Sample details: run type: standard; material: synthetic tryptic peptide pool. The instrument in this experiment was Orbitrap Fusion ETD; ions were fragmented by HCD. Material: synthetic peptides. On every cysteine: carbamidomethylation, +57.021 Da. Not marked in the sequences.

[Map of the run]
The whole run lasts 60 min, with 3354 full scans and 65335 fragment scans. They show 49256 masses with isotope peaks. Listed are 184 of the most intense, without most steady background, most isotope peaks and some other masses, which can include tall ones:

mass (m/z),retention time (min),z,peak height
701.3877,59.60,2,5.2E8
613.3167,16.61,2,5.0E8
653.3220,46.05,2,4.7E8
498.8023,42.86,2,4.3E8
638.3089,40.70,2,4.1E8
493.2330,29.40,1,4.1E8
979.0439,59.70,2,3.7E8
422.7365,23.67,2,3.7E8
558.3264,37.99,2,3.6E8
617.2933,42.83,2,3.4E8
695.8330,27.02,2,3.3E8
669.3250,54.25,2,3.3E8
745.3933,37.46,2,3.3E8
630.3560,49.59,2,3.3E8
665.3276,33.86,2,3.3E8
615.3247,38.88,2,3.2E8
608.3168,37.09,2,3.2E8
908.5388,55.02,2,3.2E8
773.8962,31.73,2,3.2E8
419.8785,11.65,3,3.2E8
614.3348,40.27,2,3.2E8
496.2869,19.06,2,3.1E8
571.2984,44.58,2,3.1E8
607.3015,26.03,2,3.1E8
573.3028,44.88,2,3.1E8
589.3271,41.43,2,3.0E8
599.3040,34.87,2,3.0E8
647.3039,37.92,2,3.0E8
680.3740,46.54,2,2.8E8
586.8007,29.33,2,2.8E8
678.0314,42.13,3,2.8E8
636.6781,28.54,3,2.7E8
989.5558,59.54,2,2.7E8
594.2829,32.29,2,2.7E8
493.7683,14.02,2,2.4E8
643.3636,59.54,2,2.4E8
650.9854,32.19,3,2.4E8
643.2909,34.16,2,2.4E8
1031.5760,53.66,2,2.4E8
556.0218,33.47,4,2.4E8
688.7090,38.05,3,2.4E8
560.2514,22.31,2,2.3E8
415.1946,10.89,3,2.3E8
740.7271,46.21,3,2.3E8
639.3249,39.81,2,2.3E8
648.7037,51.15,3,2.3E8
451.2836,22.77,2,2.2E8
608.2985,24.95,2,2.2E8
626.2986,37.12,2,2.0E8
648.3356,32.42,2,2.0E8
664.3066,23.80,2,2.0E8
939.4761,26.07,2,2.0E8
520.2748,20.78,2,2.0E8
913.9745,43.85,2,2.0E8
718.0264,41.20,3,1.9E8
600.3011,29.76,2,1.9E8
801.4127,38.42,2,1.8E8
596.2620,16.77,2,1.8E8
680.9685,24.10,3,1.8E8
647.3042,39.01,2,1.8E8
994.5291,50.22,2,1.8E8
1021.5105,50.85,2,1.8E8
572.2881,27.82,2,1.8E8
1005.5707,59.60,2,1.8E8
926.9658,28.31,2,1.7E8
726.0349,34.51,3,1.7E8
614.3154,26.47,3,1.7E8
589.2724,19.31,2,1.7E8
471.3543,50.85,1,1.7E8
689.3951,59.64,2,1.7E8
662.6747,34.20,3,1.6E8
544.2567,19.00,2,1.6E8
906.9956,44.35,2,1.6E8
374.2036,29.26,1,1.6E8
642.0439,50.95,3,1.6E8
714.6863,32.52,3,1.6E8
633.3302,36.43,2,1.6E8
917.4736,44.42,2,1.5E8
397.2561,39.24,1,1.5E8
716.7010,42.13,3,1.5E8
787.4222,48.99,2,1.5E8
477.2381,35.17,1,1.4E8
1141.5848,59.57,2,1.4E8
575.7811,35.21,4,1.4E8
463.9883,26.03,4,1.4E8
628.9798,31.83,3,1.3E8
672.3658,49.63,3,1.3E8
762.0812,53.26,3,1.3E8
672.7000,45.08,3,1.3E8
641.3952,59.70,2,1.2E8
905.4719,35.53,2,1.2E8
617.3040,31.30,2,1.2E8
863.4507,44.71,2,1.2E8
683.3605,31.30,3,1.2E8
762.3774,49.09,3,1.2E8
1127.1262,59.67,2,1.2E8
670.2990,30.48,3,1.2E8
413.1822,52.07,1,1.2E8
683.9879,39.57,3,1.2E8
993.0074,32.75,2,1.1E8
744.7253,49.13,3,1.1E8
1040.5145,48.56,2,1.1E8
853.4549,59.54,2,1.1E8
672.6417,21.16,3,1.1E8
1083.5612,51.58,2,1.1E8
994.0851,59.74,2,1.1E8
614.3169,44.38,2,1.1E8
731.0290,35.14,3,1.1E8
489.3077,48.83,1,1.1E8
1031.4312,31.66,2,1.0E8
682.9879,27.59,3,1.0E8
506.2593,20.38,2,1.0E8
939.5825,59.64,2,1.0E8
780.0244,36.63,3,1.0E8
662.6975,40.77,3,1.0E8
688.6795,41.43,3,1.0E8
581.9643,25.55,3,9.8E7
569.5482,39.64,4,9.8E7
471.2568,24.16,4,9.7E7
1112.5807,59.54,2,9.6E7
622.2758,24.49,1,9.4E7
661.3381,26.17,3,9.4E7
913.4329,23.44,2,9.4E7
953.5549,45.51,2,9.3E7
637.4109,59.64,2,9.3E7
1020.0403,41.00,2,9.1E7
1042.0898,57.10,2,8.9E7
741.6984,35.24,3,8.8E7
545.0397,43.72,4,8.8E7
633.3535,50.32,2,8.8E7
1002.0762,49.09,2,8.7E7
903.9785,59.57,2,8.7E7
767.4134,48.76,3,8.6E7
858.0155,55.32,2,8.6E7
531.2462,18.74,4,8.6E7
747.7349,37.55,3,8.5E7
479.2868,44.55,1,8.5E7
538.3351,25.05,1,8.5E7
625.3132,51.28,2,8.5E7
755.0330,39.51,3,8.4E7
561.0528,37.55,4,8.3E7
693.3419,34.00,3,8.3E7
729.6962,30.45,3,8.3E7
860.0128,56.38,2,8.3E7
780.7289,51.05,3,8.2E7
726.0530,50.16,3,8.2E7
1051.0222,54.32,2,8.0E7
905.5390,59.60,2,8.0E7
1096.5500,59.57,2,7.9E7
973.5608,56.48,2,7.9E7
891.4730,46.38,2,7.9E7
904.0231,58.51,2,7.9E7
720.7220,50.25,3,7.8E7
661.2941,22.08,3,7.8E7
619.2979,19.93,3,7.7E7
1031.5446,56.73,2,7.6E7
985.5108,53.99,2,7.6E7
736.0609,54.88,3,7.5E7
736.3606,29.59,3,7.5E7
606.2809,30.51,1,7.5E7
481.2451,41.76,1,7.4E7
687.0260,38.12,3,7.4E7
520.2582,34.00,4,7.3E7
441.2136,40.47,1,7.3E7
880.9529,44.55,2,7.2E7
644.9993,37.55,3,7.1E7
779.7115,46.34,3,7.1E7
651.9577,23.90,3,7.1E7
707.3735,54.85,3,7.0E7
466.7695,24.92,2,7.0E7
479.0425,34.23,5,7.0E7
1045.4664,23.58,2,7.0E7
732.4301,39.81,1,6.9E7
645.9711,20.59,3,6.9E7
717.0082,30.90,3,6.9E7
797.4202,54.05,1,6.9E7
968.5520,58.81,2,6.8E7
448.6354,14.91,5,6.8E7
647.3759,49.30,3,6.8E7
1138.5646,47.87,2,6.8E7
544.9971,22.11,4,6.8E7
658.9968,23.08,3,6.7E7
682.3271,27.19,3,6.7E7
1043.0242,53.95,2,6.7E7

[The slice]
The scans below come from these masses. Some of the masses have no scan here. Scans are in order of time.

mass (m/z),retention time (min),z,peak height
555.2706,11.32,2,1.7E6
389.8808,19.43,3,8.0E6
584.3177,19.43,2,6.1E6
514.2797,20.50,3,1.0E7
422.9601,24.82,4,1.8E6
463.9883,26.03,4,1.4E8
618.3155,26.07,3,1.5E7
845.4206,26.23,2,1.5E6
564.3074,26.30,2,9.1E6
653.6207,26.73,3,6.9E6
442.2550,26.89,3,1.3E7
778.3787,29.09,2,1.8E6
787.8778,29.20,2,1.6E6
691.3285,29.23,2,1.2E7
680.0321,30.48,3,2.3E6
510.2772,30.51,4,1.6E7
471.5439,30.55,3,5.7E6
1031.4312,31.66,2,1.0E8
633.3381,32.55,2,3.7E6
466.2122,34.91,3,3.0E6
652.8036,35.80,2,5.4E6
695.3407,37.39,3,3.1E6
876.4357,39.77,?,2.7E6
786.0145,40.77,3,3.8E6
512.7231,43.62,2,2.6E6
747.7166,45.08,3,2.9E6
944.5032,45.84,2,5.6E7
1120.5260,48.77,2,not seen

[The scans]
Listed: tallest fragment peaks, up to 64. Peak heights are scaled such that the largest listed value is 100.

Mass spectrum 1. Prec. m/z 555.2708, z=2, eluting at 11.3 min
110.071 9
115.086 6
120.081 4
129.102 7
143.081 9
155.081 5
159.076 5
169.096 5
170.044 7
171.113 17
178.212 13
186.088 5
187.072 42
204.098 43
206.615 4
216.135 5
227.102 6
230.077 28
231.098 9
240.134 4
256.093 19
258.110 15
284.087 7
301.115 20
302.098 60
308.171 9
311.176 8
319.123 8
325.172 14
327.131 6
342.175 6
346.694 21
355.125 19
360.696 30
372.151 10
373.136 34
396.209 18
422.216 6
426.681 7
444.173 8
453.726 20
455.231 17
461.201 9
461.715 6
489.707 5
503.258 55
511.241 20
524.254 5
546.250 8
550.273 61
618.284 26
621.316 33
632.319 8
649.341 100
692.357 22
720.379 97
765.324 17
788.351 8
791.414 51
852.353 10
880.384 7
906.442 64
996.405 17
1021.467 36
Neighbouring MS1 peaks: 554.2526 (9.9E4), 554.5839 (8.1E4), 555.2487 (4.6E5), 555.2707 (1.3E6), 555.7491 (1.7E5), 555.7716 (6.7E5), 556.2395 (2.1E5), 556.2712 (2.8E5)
Suggested sequence: VAHNQVAADNA, probability 99%
Fragment assignments: immonium H at 110.071, AA-CO internal at 115.086, AA internal at 143.081, b2 at 171.113, y2-H2O at 186.088, y2-NH3 at 187.072, y2 at 204.098, DN internal at 230.077, AAD internal at 258.110, y3-H2O at 301.115, y3-NH3 at 302.098, b3 at 308.171, y3 at 319.123, b6++ at 325.172, NQV internal at 342.175, b7++ at 360.696, y4-H2O at 372.151, y4-NH3 at 373.136, b8++ at 396.209, b4 at 422.216, y5-NH3 at 444.173, b9++ at 453.726, y5 at 461.201, b5 at 550.273, b6-NH3 at 632.319, b6 at 649.341, b7 at 720.379, b8 at 791.414, b9 at 906.442

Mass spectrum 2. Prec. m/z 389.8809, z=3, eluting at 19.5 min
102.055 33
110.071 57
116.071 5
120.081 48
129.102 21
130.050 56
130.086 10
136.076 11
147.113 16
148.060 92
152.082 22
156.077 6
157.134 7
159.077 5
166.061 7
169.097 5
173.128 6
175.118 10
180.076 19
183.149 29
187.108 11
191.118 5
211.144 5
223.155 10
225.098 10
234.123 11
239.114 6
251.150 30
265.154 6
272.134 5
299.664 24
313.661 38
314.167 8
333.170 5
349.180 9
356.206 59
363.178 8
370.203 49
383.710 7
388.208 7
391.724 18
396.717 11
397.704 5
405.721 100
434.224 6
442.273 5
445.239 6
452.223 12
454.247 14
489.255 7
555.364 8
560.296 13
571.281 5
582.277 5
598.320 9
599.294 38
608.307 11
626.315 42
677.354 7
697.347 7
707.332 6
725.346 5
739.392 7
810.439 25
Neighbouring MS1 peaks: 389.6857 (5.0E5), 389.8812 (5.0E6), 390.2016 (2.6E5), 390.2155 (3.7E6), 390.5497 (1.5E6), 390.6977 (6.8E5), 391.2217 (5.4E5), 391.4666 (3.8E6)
Suggested sequence: LHHTHIAPLE, probability 99%
Fragment assignments: immonium E at 102.055, immonium H at 110.071, y1-H2O at 130.050, y1 at 148.060, AP internal at 169.097, PL-CO internal at 183.149, PL internal at 211.144, a2 at 223.155, HT internal at 239.114, b2 at 251.150, b5++ at 313.661, b5++ M+1 at 314.167, b6++ at 370.203, b3 at 388.208, b7-H2O++ at 396.717, b7++ at 405.721, b8-H2O++ at 445.239, b8++ at 454.247, b4 at 489.255, a5 at 598.320, b5-H2O at 608.307, b5 at 626.315, b6 at 739.392, b7 at 810.439

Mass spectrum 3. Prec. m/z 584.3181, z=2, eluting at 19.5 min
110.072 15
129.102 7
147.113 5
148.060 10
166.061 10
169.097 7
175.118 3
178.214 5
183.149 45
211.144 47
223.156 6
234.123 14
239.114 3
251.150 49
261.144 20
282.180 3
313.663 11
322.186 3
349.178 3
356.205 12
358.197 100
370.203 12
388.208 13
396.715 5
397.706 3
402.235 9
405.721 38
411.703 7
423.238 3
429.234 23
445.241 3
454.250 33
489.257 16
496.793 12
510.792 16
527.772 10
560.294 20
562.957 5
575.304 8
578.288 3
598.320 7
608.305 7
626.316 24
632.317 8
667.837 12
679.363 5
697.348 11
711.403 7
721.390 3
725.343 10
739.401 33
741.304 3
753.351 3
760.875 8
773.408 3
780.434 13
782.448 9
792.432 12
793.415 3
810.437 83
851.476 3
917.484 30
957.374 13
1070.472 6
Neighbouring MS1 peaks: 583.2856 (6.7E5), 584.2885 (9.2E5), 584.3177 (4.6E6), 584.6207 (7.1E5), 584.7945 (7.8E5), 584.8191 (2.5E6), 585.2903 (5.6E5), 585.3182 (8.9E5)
The same neutral mass as scan 2, in a different charge state and at about the same time. Recurring here: scan 2's b5, b5++, b6, b6++, b7, b7++, b8++ and y1.
Suggested sequence: LHHTHIAPLE, probability 99%
Fragment assignments: immonium H at 110.072, y1 at 148.060, AP internal at 169.097, PL-CO internal at 183.149, PL internal at 211.144, a2 at 223.156, HT internal at 239.114, b2 at 251.150, y2 at 261.144, IAP internal at 282.180, b5++ at 313.663, HIA internal at 322.186, y3 at 358.197, b6++ at 370.203, b3 at 388.208, b7-H2O++ at 396.715, b7++ at 405.721, THIA internal at 423.238, y4 at 429.234, b8-H2O++ at 445.241, b8++ at 454.250, b4 at 489.257, b9++ at 510.792, y9++ at 527.772, a5 at 598.320, b5-H2O at 608.305, b5 at 626.316, a6 at 711.403, b6-H2O at 721.390, b6 at 739.401, a7 at 782.448, b7-H2O at 792.432, b7 at 810.437, y8 at 917.484

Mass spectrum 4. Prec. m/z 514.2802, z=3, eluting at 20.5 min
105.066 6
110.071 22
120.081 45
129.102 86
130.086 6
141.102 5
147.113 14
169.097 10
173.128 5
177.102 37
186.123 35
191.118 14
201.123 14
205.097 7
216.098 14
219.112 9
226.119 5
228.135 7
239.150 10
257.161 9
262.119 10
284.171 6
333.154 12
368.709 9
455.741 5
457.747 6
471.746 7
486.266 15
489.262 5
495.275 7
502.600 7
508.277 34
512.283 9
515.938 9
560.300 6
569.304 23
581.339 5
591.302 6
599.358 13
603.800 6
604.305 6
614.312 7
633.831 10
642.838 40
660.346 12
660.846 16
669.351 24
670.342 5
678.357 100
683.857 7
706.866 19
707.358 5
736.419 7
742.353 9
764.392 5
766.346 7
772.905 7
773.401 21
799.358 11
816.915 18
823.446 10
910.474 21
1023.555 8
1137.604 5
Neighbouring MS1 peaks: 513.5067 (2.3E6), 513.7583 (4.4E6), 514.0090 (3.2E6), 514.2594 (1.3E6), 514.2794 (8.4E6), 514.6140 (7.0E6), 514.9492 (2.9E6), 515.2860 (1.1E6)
Suggested sequence: GKAFNISSHLTTHK, probability 50%; or GKAFNLSSHLTTHK, probability 50%
The sequence fits with Ile and with Leu.
Fragment assignments (top candidate): immonium H at 110.071, b3-H2O++ at 120.081, y1-H2O at 129.102, y1-NH3 at 130.086, y1 at 147.113, b2-NH3 at 169.097, IS-CO internal at 173.128, b2 at 186.123, AF-CO internal at 191.118, IS internal at 201.123, AF internal at 219.112, NI internal at 228.135, b3-H2O at 239.150, b3 at 257.161, FN internal at 262.119, y2 at 284.171, AFN internal at 333.154, y6++ at 368.709, y8++ at 455.741, b9++ at 471.746, y4 at 486.266, y13+++ at 495.275, parent-H2O+++ at 508.277, y9++ at 512.283, y10-H2O++ at 560.300, y10++ at 569.304, y5-H2O at 581.339, y5 at 599.358, y11-H2O++ at 633.831, y11++ at 642.838, y12-H2O++ at 669.351, y12++ at 678.357, y7 at 823.446, y8 at 910.474, y9 at 1023.555, y10 at 1137.604

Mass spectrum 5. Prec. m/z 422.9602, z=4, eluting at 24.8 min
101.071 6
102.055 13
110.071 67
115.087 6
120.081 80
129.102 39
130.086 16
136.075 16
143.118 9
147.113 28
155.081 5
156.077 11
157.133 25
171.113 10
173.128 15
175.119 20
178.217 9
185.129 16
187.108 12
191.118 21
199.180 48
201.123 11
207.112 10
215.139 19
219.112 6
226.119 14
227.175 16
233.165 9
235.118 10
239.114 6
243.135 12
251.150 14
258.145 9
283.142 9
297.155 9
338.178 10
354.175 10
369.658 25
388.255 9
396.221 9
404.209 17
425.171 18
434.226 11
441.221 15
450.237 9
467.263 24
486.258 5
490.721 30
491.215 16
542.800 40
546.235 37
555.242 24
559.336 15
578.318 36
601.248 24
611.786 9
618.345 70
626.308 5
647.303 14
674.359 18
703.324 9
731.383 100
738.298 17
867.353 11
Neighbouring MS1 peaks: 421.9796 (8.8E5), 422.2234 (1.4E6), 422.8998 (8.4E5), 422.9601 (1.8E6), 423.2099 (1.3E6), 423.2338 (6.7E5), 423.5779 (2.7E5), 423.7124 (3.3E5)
Suggested sequence: LGPQALELEHCHER, probability 99%
Fragment assignments: immonium Q at 101.071, immonium E at 102.055, immonium H at 110.071, a2 at 143.118, b2 at 171.113, y1 at 175.119, GPQ internal at 283.142, PQA internal at 297.155, GPQA internal at 354.175, y5++ at 369.658, b4 at 396.221, y6-H2O++ at 425.171, y3 at 441.221, b5-NH3 at 450.237, b5 at 467.263, y7++ at 490.721, y7++ M+1 at 491.215, y8-H2O++ at 546.235, y8++ at 555.242, y4 at 601.248, y9++ at 611.786, y10++ at 647.303, y5 at 738.298, y6 at 867.353

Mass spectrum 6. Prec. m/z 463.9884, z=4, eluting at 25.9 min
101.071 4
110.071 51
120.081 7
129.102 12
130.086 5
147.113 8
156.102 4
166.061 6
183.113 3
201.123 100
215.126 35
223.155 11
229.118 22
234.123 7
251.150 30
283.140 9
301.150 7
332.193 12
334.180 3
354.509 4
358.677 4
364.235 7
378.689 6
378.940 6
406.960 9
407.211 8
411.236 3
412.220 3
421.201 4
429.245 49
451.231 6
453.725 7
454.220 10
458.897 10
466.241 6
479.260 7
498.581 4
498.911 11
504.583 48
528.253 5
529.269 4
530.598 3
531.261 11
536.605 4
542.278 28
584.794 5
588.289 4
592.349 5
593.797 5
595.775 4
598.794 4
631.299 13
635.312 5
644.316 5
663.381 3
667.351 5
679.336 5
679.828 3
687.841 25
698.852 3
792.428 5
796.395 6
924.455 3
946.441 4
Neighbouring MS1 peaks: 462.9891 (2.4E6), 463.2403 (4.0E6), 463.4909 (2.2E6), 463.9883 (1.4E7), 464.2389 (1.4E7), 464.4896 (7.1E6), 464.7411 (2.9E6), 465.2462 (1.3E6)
Suggested sequence: DILHLAEHQETHPGQK, probability 99%
Fragment assignments: immonium Q at 101.071, immonium H at 110.071, y1-H2O at 129.102, y1-NH3 at 130.086, y1 at 147.113, a2 at 201.123, y4++ at 215.126, LH-CO internal at 223.155, b2 at 229.118, LH internal at 251.150, PGQ internal at 283.140, y3 at 332.193, y6++ at 334.180, y9+++ at 354.509, ILH internal at 364.235, y13++++ at 378.689, y13++++ M+1 at 378.940, y14++++ at 406.960, y14++++ M+1 at 407.211, y4-H2O at 411.236, y4-NH3 at 412.220, y11+++ at 421.201, y4 at 429.245, HLAE internal at 451.231, y8-H2O++ at 453.725, y8-NH3++ at 454.220, y12+++ at 458.897, b4 at 479.260, y13+++ at 504.583, y9++ at 531.261, y14+++ at 542.278, b10-H2O++ at 584.794, b5 at 592.349, b10++ at 593.797, y10++ at 595.775, y11++ at 631.299, b11-H2O++ at 635.312, b11++ at 644.316, b6 at 663.381, y6 at 667.351, y12++ at 687.841, b7 at 792.428, y7 at 796.395, y8 at 924.455

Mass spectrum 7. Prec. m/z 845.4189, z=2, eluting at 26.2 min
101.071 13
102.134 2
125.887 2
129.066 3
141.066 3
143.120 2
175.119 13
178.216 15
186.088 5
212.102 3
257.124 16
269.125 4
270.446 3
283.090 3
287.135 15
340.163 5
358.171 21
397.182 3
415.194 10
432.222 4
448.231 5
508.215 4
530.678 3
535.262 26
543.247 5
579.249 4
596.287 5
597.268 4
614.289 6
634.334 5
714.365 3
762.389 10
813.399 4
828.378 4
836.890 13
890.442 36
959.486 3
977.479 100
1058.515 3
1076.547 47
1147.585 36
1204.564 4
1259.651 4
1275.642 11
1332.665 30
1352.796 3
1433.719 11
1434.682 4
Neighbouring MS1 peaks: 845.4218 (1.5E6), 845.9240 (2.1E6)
Suggested sequence: AGQTGQAVSGAQVSSWR, probability 99%
Fragment assignments: a2 at 101.071, b2 at 129.066, y1 at 175.119, GQ internal at 186.088, b3 at 257.124, GQT-H2O internal at 269.125, GQT internal at 287.135, b4-H2O at 340.163, b4 at 358.171, b5-H2O at 397.182, b5 at 415.194, y3 at 448.231, y4 at 535.262, b6 at 543.247, b7-NH3 at 597.268, b7 at 614.289, y5 at 634.334, y6 at 762.389, y8 at 890.442, y9 at 977.479, y10 at 1076.547, y11 at 1147.585, y12 at 1275.642, y13 at 1332.665, y14 at 1433.719

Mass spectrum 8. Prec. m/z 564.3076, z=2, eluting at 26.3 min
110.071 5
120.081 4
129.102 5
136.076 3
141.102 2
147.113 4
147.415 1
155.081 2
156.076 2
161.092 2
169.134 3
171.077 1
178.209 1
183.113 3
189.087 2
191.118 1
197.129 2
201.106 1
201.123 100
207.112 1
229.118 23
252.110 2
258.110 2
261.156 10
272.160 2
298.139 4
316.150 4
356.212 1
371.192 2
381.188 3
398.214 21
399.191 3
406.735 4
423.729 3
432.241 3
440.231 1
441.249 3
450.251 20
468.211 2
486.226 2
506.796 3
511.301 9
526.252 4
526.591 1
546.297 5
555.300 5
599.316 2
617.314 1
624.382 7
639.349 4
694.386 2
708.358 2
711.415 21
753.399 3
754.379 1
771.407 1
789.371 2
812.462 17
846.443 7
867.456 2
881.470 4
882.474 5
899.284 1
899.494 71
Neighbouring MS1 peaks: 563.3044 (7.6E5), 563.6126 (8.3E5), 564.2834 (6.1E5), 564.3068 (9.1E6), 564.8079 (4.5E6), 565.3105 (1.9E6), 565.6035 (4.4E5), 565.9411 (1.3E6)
Suggested sequence: DISTSLIHNK, probability 99%
Fragment assignments: immonium H at 110.071, y1-H2O at 129.102, y1 at 147.113, ST-CO internal at 161.092, ST-H2O internal at 171.077, ST internal at 189.087, a2 at 201.123, b2 at 229.118, HN internal at 252.110, y2 at 261.156, b3-H2O at 298.139, b3 at 316.150, y6++ at 356.212, y3-NH3 at 381.188, y3 at 398.214, b4-H2O at 399.191, y7++ at 406.735, y8-H2O++ at 441.249, y8++ at 450.251, y9++ at 506.796, y4 at 511.301, parent-H2O++ at 555.300, b6 at 617.314, y5 at 624.382, y6-NH3 at 694.386, y6 at 711.415, y7 at 812.462, b8 at 867.456, y8-NH3 at 882.474, y8 at 899.494

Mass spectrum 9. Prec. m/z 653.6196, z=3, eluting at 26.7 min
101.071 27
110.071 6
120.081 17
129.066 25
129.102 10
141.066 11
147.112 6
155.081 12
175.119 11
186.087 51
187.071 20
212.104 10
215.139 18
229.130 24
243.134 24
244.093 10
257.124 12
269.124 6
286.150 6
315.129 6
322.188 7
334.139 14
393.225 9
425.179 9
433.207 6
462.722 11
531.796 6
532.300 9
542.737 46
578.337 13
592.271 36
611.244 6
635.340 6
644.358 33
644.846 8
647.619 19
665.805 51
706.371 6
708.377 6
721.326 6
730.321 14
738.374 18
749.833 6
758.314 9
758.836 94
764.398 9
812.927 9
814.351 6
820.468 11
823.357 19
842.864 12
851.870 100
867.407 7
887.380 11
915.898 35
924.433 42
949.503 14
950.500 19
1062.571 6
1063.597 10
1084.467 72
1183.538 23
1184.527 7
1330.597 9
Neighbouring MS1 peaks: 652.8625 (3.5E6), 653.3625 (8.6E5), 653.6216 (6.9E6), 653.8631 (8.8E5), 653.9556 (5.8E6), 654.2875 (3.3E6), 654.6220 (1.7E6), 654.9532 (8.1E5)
Suggested sequence: GAGAGEGEFVCGECGKAFR, probability 99%
Fragment assignments: a2 at 101.071, immonium F at 120.081, b2 at 129.066, y1 at 175.119, b3 at 186.087, GE internal at 187.071, a4 at 229.130, GEG internal at 244.093, b4 at 257.124, GAGE internal at 315.129, y2 at 322.188, GEF internal at 334.139, y3 at 393.225, b6-H2O at 425.179, GEFV internal at 433.207, y8++ at 462.722, y9++ at 542.737, y5 at 578.337, y10++ at 592.271, b8-H2O at 611.244, parent-H2O+++ at 647.619, y11++ at 665.805, y12++ at 730.321, y6 at 738.374, y13-H2O++ at 749.833, b9-H2O at 758.314, y13++ at 758.836, y14-H2O++ at 814.351, y14++ at 823.357, y15-H2O++ at 842.864, y15++ at 851.870, y7 at 867.407, y16++ at 887.380, y17++ at 915.898, y8 at 924.433, y9 at 1084.467, y10 at 1183.538, y10 M+1 at 1184.527, y11 at 1330.597

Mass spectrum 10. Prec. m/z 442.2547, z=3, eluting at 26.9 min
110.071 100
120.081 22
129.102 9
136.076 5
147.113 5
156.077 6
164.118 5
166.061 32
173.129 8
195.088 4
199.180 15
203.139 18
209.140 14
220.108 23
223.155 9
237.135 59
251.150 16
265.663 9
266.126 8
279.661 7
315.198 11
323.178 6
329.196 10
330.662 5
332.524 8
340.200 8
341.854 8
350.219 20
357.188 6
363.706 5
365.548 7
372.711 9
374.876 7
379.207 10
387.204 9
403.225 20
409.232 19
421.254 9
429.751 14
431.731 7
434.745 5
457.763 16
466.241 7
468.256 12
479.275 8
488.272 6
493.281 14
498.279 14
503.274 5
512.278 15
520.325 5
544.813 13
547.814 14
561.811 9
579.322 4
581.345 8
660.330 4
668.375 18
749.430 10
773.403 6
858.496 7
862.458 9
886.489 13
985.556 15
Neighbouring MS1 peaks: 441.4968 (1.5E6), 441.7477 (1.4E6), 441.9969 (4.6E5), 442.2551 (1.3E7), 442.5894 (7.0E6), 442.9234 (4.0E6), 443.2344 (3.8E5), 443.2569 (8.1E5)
Suggested sequence: VHLIGHSLGAHLA, probability 99%
Fragment assignments: immonium H at 110.071, GH internal at 195.088, y2 at 203.139, a2 at 209.140, HL-CO internal at 223.155, b2 at 237.135, HL internal at 251.150, GAH internal at 266.126, b6++ at 329.196, y3 at 340.200, b3 at 350.219, b7-H2O++ at 363.706, b7++ at 372.711, LGAH internal at 379.207, y8++ at 403.225, y12+++ at 409.232, HLIG internal at 421.254, y9++ at 431.731, b9++ at 457.763, y5 at 468.256, y10++ at 488.272, b10++ at 493.281, b5 at 520.325, y11++ at 544.813, b11++ at 561.811, y6 at 581.345, y7 at 668.375, y9 at 862.458, b10 at 985.556

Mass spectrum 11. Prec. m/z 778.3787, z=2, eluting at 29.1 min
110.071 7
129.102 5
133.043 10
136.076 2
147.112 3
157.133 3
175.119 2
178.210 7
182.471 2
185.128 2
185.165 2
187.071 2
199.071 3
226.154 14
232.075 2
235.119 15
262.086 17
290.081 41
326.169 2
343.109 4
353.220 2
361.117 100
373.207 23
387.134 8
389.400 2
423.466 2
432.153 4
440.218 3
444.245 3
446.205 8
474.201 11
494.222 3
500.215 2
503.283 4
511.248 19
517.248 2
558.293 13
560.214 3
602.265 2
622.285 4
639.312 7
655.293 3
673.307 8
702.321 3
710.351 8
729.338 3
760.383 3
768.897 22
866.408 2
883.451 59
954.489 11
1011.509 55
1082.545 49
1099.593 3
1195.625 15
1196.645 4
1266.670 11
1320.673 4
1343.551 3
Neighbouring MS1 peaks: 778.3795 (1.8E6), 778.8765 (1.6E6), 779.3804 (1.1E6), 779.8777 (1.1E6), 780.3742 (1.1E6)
Suggested sequence: CEALAGAPLDNAPKE, probability 99%
Fragment assignments: a1 at 133.043, AL-CO internal at 157.133, AL internal at 185.128, PK internal at 226.154, a2 at 262.086, b2 at 290.081, PLD internal at 326.169, b3-H2O at 343.109, b3 at 361.117, y3 at 373.207, PLDN internal at 440.218, y4 at 444.245, a4 at 446.205, b4 at 474.201, PLDNA internal at 511.248, y5 at 558.293, b6 at 602.265, b7-H2O at 655.293, y9 at 954.489, y10 at 1011.509, y11 at 1082.545, y12 at 1195.625, y12 M+1 at 1196.645, y13 at 1266.670

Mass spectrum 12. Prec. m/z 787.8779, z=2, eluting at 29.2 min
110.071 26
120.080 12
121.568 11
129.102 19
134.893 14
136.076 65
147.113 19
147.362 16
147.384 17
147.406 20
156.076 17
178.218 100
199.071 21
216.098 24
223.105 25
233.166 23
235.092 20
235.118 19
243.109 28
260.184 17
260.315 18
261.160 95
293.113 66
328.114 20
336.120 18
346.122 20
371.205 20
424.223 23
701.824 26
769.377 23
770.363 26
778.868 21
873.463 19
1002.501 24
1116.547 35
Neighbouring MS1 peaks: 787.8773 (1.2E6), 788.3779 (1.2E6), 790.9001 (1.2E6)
Suggested sequence: EDTINEFQNLKSH, probability 99%
Fragment assignments: immonium H at 110.071, immonium F at 120.080, y1 at 156.076, y2 at 243.109, b3-H2O at 328.114, b3 at 346.122, y3 at 371.205, b12-NH3++ at 701.824, parent-H2O++ at 778.868, y7 at 873.463, y8 at 1002.501, y9 at 1116.547

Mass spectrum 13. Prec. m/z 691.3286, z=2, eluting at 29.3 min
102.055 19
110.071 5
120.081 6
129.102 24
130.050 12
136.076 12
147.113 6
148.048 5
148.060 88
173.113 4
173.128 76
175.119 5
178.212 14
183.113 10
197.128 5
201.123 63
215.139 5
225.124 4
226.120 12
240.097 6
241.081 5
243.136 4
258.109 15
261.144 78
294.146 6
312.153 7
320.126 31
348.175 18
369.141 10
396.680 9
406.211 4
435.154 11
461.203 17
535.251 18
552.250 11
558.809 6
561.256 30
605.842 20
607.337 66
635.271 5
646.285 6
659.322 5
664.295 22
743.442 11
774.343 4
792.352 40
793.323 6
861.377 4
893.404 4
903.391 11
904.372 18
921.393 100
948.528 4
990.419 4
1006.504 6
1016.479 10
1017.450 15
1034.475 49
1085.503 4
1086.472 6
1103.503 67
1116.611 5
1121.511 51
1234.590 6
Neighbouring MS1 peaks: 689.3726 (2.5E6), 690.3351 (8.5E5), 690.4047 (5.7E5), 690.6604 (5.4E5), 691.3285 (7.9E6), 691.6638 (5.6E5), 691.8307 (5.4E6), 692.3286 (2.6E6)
Suggested sequence: KNYEEQEISLE, probability 99%
Fragment assignments: immonium E at 102.055, y1-H2O at 130.050, immonium Y at 136.076, y1 at 148.060, IS-CO internal at 173.128, IS-H2O internal at 183.113, IS internal at 201.123, b2-NH3 at 226.120, EQ-H2O internal at 240.097, y2-H2O at 243.136, EQ internal at 258.109, y2 at 261.144, y3 at 348.175, b6++ at 396.680, b3 at 406.211, b7++ at 461.203, b4 at 535.251, b9-H2O++ at 552.250, b9++ at 561.256, b5-H2O at 646.285, b5 at 664.295, b6-H2O at 774.343, b6 at 792.352, a7 at 893.404, b7-H2O at 903.391, b7-NH3 at 904.372, b7 at 921.393, b8-H2O at 1016.479, b8-NH3 at 1017.450, b8 at 1034.475, b9-H2O at 1103.503, b9 at 1121.511, b10 at 1234.590

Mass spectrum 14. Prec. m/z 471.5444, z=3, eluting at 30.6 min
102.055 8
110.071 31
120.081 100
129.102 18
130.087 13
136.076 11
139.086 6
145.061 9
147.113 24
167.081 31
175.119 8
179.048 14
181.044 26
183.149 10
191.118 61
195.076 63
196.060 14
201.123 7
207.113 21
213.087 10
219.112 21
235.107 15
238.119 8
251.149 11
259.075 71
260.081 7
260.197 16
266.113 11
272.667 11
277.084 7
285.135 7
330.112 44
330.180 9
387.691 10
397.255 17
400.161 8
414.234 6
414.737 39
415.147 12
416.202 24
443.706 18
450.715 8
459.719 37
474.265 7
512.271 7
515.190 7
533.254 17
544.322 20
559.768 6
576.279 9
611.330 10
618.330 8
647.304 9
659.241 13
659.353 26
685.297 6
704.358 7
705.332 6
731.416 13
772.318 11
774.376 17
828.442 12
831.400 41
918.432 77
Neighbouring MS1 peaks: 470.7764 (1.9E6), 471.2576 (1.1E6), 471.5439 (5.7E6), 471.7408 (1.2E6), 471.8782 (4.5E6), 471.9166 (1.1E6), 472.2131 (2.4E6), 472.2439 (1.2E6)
Suggested sequence: EM(ox)AFSGDDFHIK, probability 99%
Fragment assignments: a1 at 102.055, immonium H at 110.071, immonium F at 120.081, y1-H2O at 129.102, y1-NH3 at 130.087, SG internal at 145.061, y1 at 147.113, AF-CO internal at 191.118, FS-CO internal at 207.113, b2-CH4SO at 213.087, AF internal at 219.112, FS internal at 235.107, HI internal at 251.149, b2-H2O at 259.075, b2-H2O M+1 at 260.081, y2 at 260.197, y4++ at 272.667, b2 at 277.084, FH internal at 285.135, b3-H2O at 330.112, y5++ at 330.180, y6++ at 387.691, y3 at 397.255, DFH internal at 400.161, y7++ at 416.202, y8-H2O++ at 450.715, y8++ at 459.719, DDFH internal at 515.190, y9++ at 533.254, y4 at 544.322, y10-H2O++ at 559.768, y5 at 659.353, y6 at 774.376, y7 at 831.400, y8 at 918.432

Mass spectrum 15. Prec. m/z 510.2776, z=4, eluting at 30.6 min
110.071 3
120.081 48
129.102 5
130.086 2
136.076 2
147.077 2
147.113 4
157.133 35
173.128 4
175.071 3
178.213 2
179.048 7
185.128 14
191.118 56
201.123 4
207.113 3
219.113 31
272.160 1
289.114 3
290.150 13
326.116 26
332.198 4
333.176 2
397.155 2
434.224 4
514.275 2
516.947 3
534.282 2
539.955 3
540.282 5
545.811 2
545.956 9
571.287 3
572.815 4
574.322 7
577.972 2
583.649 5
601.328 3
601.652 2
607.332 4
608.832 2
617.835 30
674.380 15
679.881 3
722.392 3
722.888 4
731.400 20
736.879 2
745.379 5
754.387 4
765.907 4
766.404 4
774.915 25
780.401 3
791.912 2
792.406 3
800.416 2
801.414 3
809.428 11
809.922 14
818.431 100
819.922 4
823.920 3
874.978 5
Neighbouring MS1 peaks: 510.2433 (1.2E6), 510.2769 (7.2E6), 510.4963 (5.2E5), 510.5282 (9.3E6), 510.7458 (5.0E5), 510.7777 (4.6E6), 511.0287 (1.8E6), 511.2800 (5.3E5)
Suggested sequence: AFAISSNLSGHLRIHTGEK, probability 99%
Fragment assignments: immonium H at 110.071, immonium F at 120.081, y1-H2O at 129.102, y1-NH3 at 130.086, SS-CO internal at 147.077, y1 at 147.113, AI-CO internal at 157.133, IS-CO internal at 173.128, SS internal at 175.071, AI internal at 185.128, a2 at 191.118, IS internal at 201.123, b2 at 219.113, AIS internal at 272.160, SSN internal at 289.114, b3 at 290.150, FAI internal at 332.198, y3 at 333.176, y4 at 434.224, y14+++ at 516.947, y9++ at 545.811, y15+++ at 545.956, y5 at 571.287, y10++ at 574.322, y16+++ at 583.649, y17+++ at 607.332, y11-H2O++ at 608.832, y11++ at 617.835, y12++ at 674.380, y13-H2O++ at 722.392, y13-NH3++ at 722.888, y13++ at 731.400, y14-H2O++ at 765.907, y14-NH3++ at 766.404, y14++ at 774.915, y15-H2O++ at 809.428, y15-NH3++ at 809.922, y15++ at 818.431, y16++ at 874.978

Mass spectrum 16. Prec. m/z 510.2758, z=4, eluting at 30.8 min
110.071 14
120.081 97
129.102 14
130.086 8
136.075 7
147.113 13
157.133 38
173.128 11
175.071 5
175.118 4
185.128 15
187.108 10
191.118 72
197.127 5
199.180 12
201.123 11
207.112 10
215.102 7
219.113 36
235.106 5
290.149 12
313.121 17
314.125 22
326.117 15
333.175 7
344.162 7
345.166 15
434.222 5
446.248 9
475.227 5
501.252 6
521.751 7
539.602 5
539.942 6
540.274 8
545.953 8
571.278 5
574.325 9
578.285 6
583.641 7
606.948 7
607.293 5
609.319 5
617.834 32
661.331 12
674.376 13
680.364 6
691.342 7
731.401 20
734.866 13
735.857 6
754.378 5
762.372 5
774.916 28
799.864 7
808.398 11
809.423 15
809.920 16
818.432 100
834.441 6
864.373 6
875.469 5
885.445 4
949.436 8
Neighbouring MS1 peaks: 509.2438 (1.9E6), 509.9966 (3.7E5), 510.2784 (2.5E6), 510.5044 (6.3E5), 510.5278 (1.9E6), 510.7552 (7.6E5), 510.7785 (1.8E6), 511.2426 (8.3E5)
Same precursor as scan 15 and at about the same time. Recurring here: scan 15's y10++, y11++, y12++, y13++, y14++, y15++, y15+++ and y16+++.
Suggested sequence: AFAISSNLSGHLRIHTGEK, probability 99%
Fragment assignments: immonium H at 110.071, immonium F at 120.081, y1-H2O at 129.102, y1-NH3 at 130.086, y1 at 147.113, AI-CO internal at 157.133, IS-CO internal at 173.128, SS internal at 175.071, AI internal at 185.128, a2 at 191.118, IS internal at 201.123, b2 at 219.113, b3 at 290.149, y3 at 333.175, y4 at 434.222, y15+++ at 545.953, y5 at 571.278, y10++ at 574.325, y16+++ at 583.641, y11-NH3++ at 609.319, y11++ at 617.834, y12++ at 674.376, b7 at 691.342, y13++ at 731.401, y14++ at 774.916, y15-H2O++ at 809.423, y15-NH3++ at 809.920, y15++ at 818.432

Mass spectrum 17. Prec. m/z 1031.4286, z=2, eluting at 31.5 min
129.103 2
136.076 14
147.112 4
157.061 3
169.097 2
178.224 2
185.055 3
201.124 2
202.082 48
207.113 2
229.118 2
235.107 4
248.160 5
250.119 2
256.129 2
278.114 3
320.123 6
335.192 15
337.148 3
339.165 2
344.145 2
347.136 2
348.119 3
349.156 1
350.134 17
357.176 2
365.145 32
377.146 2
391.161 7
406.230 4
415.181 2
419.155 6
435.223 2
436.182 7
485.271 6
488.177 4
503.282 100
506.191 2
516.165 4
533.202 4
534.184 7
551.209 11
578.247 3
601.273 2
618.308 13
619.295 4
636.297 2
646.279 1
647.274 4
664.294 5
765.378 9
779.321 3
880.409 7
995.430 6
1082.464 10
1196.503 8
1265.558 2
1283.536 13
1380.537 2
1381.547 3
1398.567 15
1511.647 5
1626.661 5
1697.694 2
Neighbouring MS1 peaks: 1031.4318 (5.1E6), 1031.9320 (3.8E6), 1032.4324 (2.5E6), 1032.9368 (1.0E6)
Suggested sequence: SNYADLDSNSDDFDPASTK, probability 99%
Fragment assignments: y1-H2O at 129.103, immonium Y at 136.076, y1 at 147.112, PA internal at 169.097, b2-NH3 at 185.055, DL-CO internal at 201.124, b2 at 202.082, YA-CO internal at 207.113, DL internal at 229.118, YA internal at 235.107, y2 at 248.160, NY-CO internal at 250.119, PAS internal at 256.129, NY internal at 278.114, y3 at 335.192, a3 at 337.148, DLD internal at 344.145, b3-H2O at 347.136, b3-NH3 at 348.119, NYA internal at 349.156, YAD internal at 350.134, PAST internal at 357.176, b3 at 365.145, y4 at 406.230, ADLD internal at 415.181, b4-NH3 at 419.155, b4 at 436.182, y5-H2O at 485.271, y5 at 503.282, b5-H2O at 533.202, b5-NH3 at 534.184, b5 at 551.209, y6 at 618.308, a6 at 636.297, b6-H2O at 646.279, b6 at 664.294, y7 at 765.378, b7 at 779.321, y8 at 880.409, y9 at 995.430, y10 at 1082.464, y11 at 1196.503, y12 at 1283.536, y13-NH3 at 1381.547, y13 at 1398.567, y14 at 1511.647, y15 at 1626.661

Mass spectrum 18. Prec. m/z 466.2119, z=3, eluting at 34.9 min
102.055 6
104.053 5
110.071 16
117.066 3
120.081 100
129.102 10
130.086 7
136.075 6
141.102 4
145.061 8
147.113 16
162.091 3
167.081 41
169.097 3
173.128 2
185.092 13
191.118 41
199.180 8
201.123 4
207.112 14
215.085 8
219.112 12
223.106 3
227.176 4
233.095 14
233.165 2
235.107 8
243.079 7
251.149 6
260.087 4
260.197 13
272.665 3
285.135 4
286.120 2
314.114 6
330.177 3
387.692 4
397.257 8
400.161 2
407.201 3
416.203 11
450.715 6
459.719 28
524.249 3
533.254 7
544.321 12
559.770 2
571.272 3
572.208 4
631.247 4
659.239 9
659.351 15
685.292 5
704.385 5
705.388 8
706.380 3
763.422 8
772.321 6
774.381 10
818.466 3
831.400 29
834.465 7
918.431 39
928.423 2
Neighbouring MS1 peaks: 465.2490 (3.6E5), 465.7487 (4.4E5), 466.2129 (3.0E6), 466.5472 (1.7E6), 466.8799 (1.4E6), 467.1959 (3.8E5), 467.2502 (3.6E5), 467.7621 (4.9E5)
Against scan 14, the neutral mass is about 16.00 Da lighter. Shared peaks include scan 14's y5++, y6, y6++, y7, y7++, y8, y8++ and y9++.
Suggested sequence: EMAFSGDDFHIK, probability 99%
Fragment assignments: a1 at 102.055, immonium M at 104.053, immonium H at 110.071, SG-CO internal at 117.066, immonium F at 120.081, y1-H2O at 129.102, y1-NH3 at 130.086, SG internal at 145.061, y1 at 147.113, AF-CO internal at 191.118, FS-CO internal at 207.112, AF internal at 219.112, a2 at 233.095, FS internal at 235.107, b2-H2O at 243.079, HI internal at 251.149, SGD internal at 260.087, y2 at 260.197, y4++ at 272.665, FH internal at 285.135, b3-H2O at 314.114, y5++ at 330.177, y6++ at 387.692, y3 at 397.257, DFH internal at 400.161, y7-H2O++ at 407.201, y7++ at 416.203, y8-H2O++ at 450.715, y8++ at 459.719, y9-H2O++ at 524.249, y9++ at 533.254, y4 at 544.321, y10-H2O++ at 559.770, y5 at 659.351, y6 at 774.381, y7 at 831.400, y8 at 918.431

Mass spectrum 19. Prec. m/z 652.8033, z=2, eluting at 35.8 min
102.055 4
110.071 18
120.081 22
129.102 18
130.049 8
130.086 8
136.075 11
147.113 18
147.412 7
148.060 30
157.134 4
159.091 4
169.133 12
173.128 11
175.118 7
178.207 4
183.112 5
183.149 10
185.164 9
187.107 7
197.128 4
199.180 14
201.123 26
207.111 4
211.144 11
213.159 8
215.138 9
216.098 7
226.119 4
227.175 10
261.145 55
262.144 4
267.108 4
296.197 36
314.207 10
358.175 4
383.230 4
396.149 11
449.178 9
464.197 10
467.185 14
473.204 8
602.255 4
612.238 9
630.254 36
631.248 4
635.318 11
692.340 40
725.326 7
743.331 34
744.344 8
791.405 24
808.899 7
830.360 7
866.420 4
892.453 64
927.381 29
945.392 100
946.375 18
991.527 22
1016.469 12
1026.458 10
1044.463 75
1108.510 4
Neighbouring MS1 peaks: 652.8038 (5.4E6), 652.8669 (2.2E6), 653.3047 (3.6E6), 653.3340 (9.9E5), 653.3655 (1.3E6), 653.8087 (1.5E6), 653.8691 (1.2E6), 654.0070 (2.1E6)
Suggested sequence: EHEAYLSDVIE, probability 98%
Fragment assignments: a1 at 102.055, immonium H at 110.071, y1-H2O at 130.049, immonium Y at 136.075, y1 at 148.060, LS-CO internal at 173.128, LS-H2O internal at 183.112, VI-CO internal at 185.164, LS internal at 201.123, VI internal at 213.159, y2 at 261.145, y2 M+1 at 262.144, b2 at 267.108, b3 at 396.149, b4-H2O at 449.178, b8-H2O++ at 464.197, b4 at 467.185, b8++ at 473.204, a5 at 602.255, b5-H2O at 612.238, b5 at 630.254, b5 M+1 at 631.248, b6-H2O at 725.326, b6 at 743.331, b6 M+1 at 744.344, b7 at 830.360, b8-H2O at 927.381, b8 at 945.392, a9 at 1016.469, b9-H2O at 1026.458, b9 at 1044.463

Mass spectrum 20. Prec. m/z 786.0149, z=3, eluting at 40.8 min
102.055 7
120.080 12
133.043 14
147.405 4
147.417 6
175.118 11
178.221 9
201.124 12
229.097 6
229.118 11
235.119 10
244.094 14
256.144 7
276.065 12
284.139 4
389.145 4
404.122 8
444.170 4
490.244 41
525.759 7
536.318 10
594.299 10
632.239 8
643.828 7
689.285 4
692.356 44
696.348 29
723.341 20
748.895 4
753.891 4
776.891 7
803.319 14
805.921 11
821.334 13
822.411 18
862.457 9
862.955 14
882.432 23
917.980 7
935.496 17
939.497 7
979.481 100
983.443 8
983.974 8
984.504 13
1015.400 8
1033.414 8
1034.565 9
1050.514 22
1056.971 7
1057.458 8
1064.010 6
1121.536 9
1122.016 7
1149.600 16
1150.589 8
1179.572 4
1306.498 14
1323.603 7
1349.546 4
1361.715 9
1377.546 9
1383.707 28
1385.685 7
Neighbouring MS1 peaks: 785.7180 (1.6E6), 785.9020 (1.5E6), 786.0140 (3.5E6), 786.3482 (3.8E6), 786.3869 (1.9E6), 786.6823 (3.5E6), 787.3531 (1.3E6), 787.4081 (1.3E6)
Suggested sequence: ENFCRNPDGSEAPWCFTLR, probability 99%
Fragment assignments: a1 at 102.055, immonium F at 120.080, immonium C(cam) at 133.043, y1 at 175.118, b2 at 244.094, PW-CO internal at 256.144, PW internal at 284.139, PWC internal at 444.170, y7++ at 490.244, y8++ at 525.759, y4 at 536.318, b12++ at 689.285, y5 at 696.348, b6-H2O at 803.319, b6 at 821.334, y6 at 882.432, y7 at 979.481, y16++ at 983.443, b8-H2O at 1015.400, b8 at 1033.414, y8 at 1050.514, y17++ at 1056.971, y17++ M+1 at 1057.458, y9 at 1179.572, b11 at 1306.498, y11 at 1323.603, a12 at 1349.546, b12 at 1377.546

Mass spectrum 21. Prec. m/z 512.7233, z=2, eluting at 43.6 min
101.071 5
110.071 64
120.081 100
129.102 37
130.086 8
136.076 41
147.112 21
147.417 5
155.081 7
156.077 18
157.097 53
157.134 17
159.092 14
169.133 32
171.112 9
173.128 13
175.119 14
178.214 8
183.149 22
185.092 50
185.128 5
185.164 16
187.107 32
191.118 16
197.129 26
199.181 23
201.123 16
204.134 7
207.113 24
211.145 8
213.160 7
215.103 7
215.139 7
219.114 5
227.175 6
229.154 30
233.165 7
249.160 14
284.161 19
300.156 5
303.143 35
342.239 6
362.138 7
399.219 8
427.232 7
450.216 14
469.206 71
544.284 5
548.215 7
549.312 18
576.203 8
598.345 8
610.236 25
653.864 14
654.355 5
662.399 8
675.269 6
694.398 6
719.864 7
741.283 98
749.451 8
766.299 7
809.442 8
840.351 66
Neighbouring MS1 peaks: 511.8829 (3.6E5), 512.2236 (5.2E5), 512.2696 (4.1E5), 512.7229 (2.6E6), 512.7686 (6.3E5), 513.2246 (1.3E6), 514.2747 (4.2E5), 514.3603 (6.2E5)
Suggested sequence: SPVMCFHF, probability 99%
Fragment assignments: immonium H at 110.071, immonium F at 120.081, a2 at 157.097, PV-CO internal at 169.133, b2 at 185.092, PV internal at 197.129, b3 at 284.161, y2 at 303.143, y3 at 450.216, y7++ at 469.206, MCFH internal at 576.203, y4 at 610.236, y5 at 741.283, y6 at 840.351

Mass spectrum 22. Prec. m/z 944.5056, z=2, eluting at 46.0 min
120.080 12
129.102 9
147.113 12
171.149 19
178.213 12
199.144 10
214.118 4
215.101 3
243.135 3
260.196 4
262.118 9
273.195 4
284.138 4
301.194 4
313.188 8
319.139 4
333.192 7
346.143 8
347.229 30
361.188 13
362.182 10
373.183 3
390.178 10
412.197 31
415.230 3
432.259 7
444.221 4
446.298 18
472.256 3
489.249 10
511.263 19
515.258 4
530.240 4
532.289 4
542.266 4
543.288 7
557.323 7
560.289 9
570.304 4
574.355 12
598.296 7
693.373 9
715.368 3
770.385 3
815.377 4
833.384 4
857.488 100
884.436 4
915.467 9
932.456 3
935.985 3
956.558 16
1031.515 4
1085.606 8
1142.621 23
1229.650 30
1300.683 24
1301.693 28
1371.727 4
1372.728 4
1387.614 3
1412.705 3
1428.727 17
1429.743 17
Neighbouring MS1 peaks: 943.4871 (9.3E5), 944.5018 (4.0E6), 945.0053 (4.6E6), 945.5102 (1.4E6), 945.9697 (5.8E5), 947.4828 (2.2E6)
Suggested sequence: VVGGFGAASGEVPWQVSLK, probability 99%
Fragment assignments: immonium F at 120.080, y1-H2O at 129.102, y1 at 147.113, a2 at 171.149, b2 at 199.144, VGG internal at 214.118, y2 at 260.196, GGF internal at 262.118, PW internal at 284.138, b4 at 313.188, GGFG internal at 319.139, y3 at 347.229, VGGF internal at 361.188, PWQ internal at 412.197, y4 at 446.298, VPWQ internal at 511.263, y5-NH3 at 557.323, b7-H2O at 570.304, y5 at 574.355, PWQVS internal at 598.296, y7 at 857.488, b11 at 932.456, parent-NH3++ at 935.985, y8 at 956.558, b12 at 1031.515, y9 at 1085.606, y10 at 1142.621, y11 at 1229.650, y12 at 1300.683, y12 M+1 at 1301.693, y13 at 1371.727, y13 M+1 at 1372.728, y14 at 1428.727, y14 M+1 at 1429.743

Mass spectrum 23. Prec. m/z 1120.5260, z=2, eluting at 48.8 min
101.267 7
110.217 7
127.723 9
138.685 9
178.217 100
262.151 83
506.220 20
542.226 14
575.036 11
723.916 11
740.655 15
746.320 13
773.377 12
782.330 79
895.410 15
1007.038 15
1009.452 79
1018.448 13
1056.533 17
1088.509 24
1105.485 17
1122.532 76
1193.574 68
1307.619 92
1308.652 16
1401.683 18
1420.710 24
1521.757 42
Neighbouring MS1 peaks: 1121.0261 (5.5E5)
Suggested sequence: ITDTCQTLNALNIFEEDSR, probability 99%
Fragment assignments: y2 at 262.151, y4 at 506.220, y6 at 782.330, y7 at 895.410, y8 at 1009.452, y9 at 1122.532, y10 at 1193.574, y11 at 1307.619, y12 at 1420.710, y13 at 1521.757

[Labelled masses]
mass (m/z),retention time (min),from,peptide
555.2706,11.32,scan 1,VAHNQVAADNA
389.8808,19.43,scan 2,LHHTHIAPLE
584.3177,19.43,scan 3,LHHTHIAPLE
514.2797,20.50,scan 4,GKAFNISSHLTTHK (I or L uncertain)
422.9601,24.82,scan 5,LGPQALELEHCHER
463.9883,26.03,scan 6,DILHLAEHQETHPGQK
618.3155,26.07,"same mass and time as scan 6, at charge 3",DILHLAEHQETHPGQK
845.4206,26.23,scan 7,AGQTGQAVSGAQVSSWR
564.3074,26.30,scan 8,DISTSLIHNK
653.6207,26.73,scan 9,GAGAGEGEFVCGECGKAFR
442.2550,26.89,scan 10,VHLIGHSLGAHLA
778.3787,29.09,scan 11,CEALAGAPLDNAPKE
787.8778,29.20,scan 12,EDTINEFQNLKSH
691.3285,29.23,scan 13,KNYEEQEISLE
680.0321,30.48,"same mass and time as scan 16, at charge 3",AFAISSNLSGHLRIHTGEK
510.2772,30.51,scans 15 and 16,AFAISSNLSGHLRIHTGEK
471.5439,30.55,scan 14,EM(ox)AFSGDDFHIK
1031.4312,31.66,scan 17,SNYADLDSNSDDFDPASTK
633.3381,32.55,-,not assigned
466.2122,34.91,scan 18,EMAFSGDDFHIK
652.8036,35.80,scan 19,EHEAYLSDVIE
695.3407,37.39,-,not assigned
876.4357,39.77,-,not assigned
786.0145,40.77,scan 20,ENFCRNPDGSEAPWCFTLR
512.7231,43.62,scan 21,SPVMCFHF
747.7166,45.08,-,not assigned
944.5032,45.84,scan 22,VVGGFGAASGEVPWQVSLK
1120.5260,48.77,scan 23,ITDTCQTLNALNIFEEDSR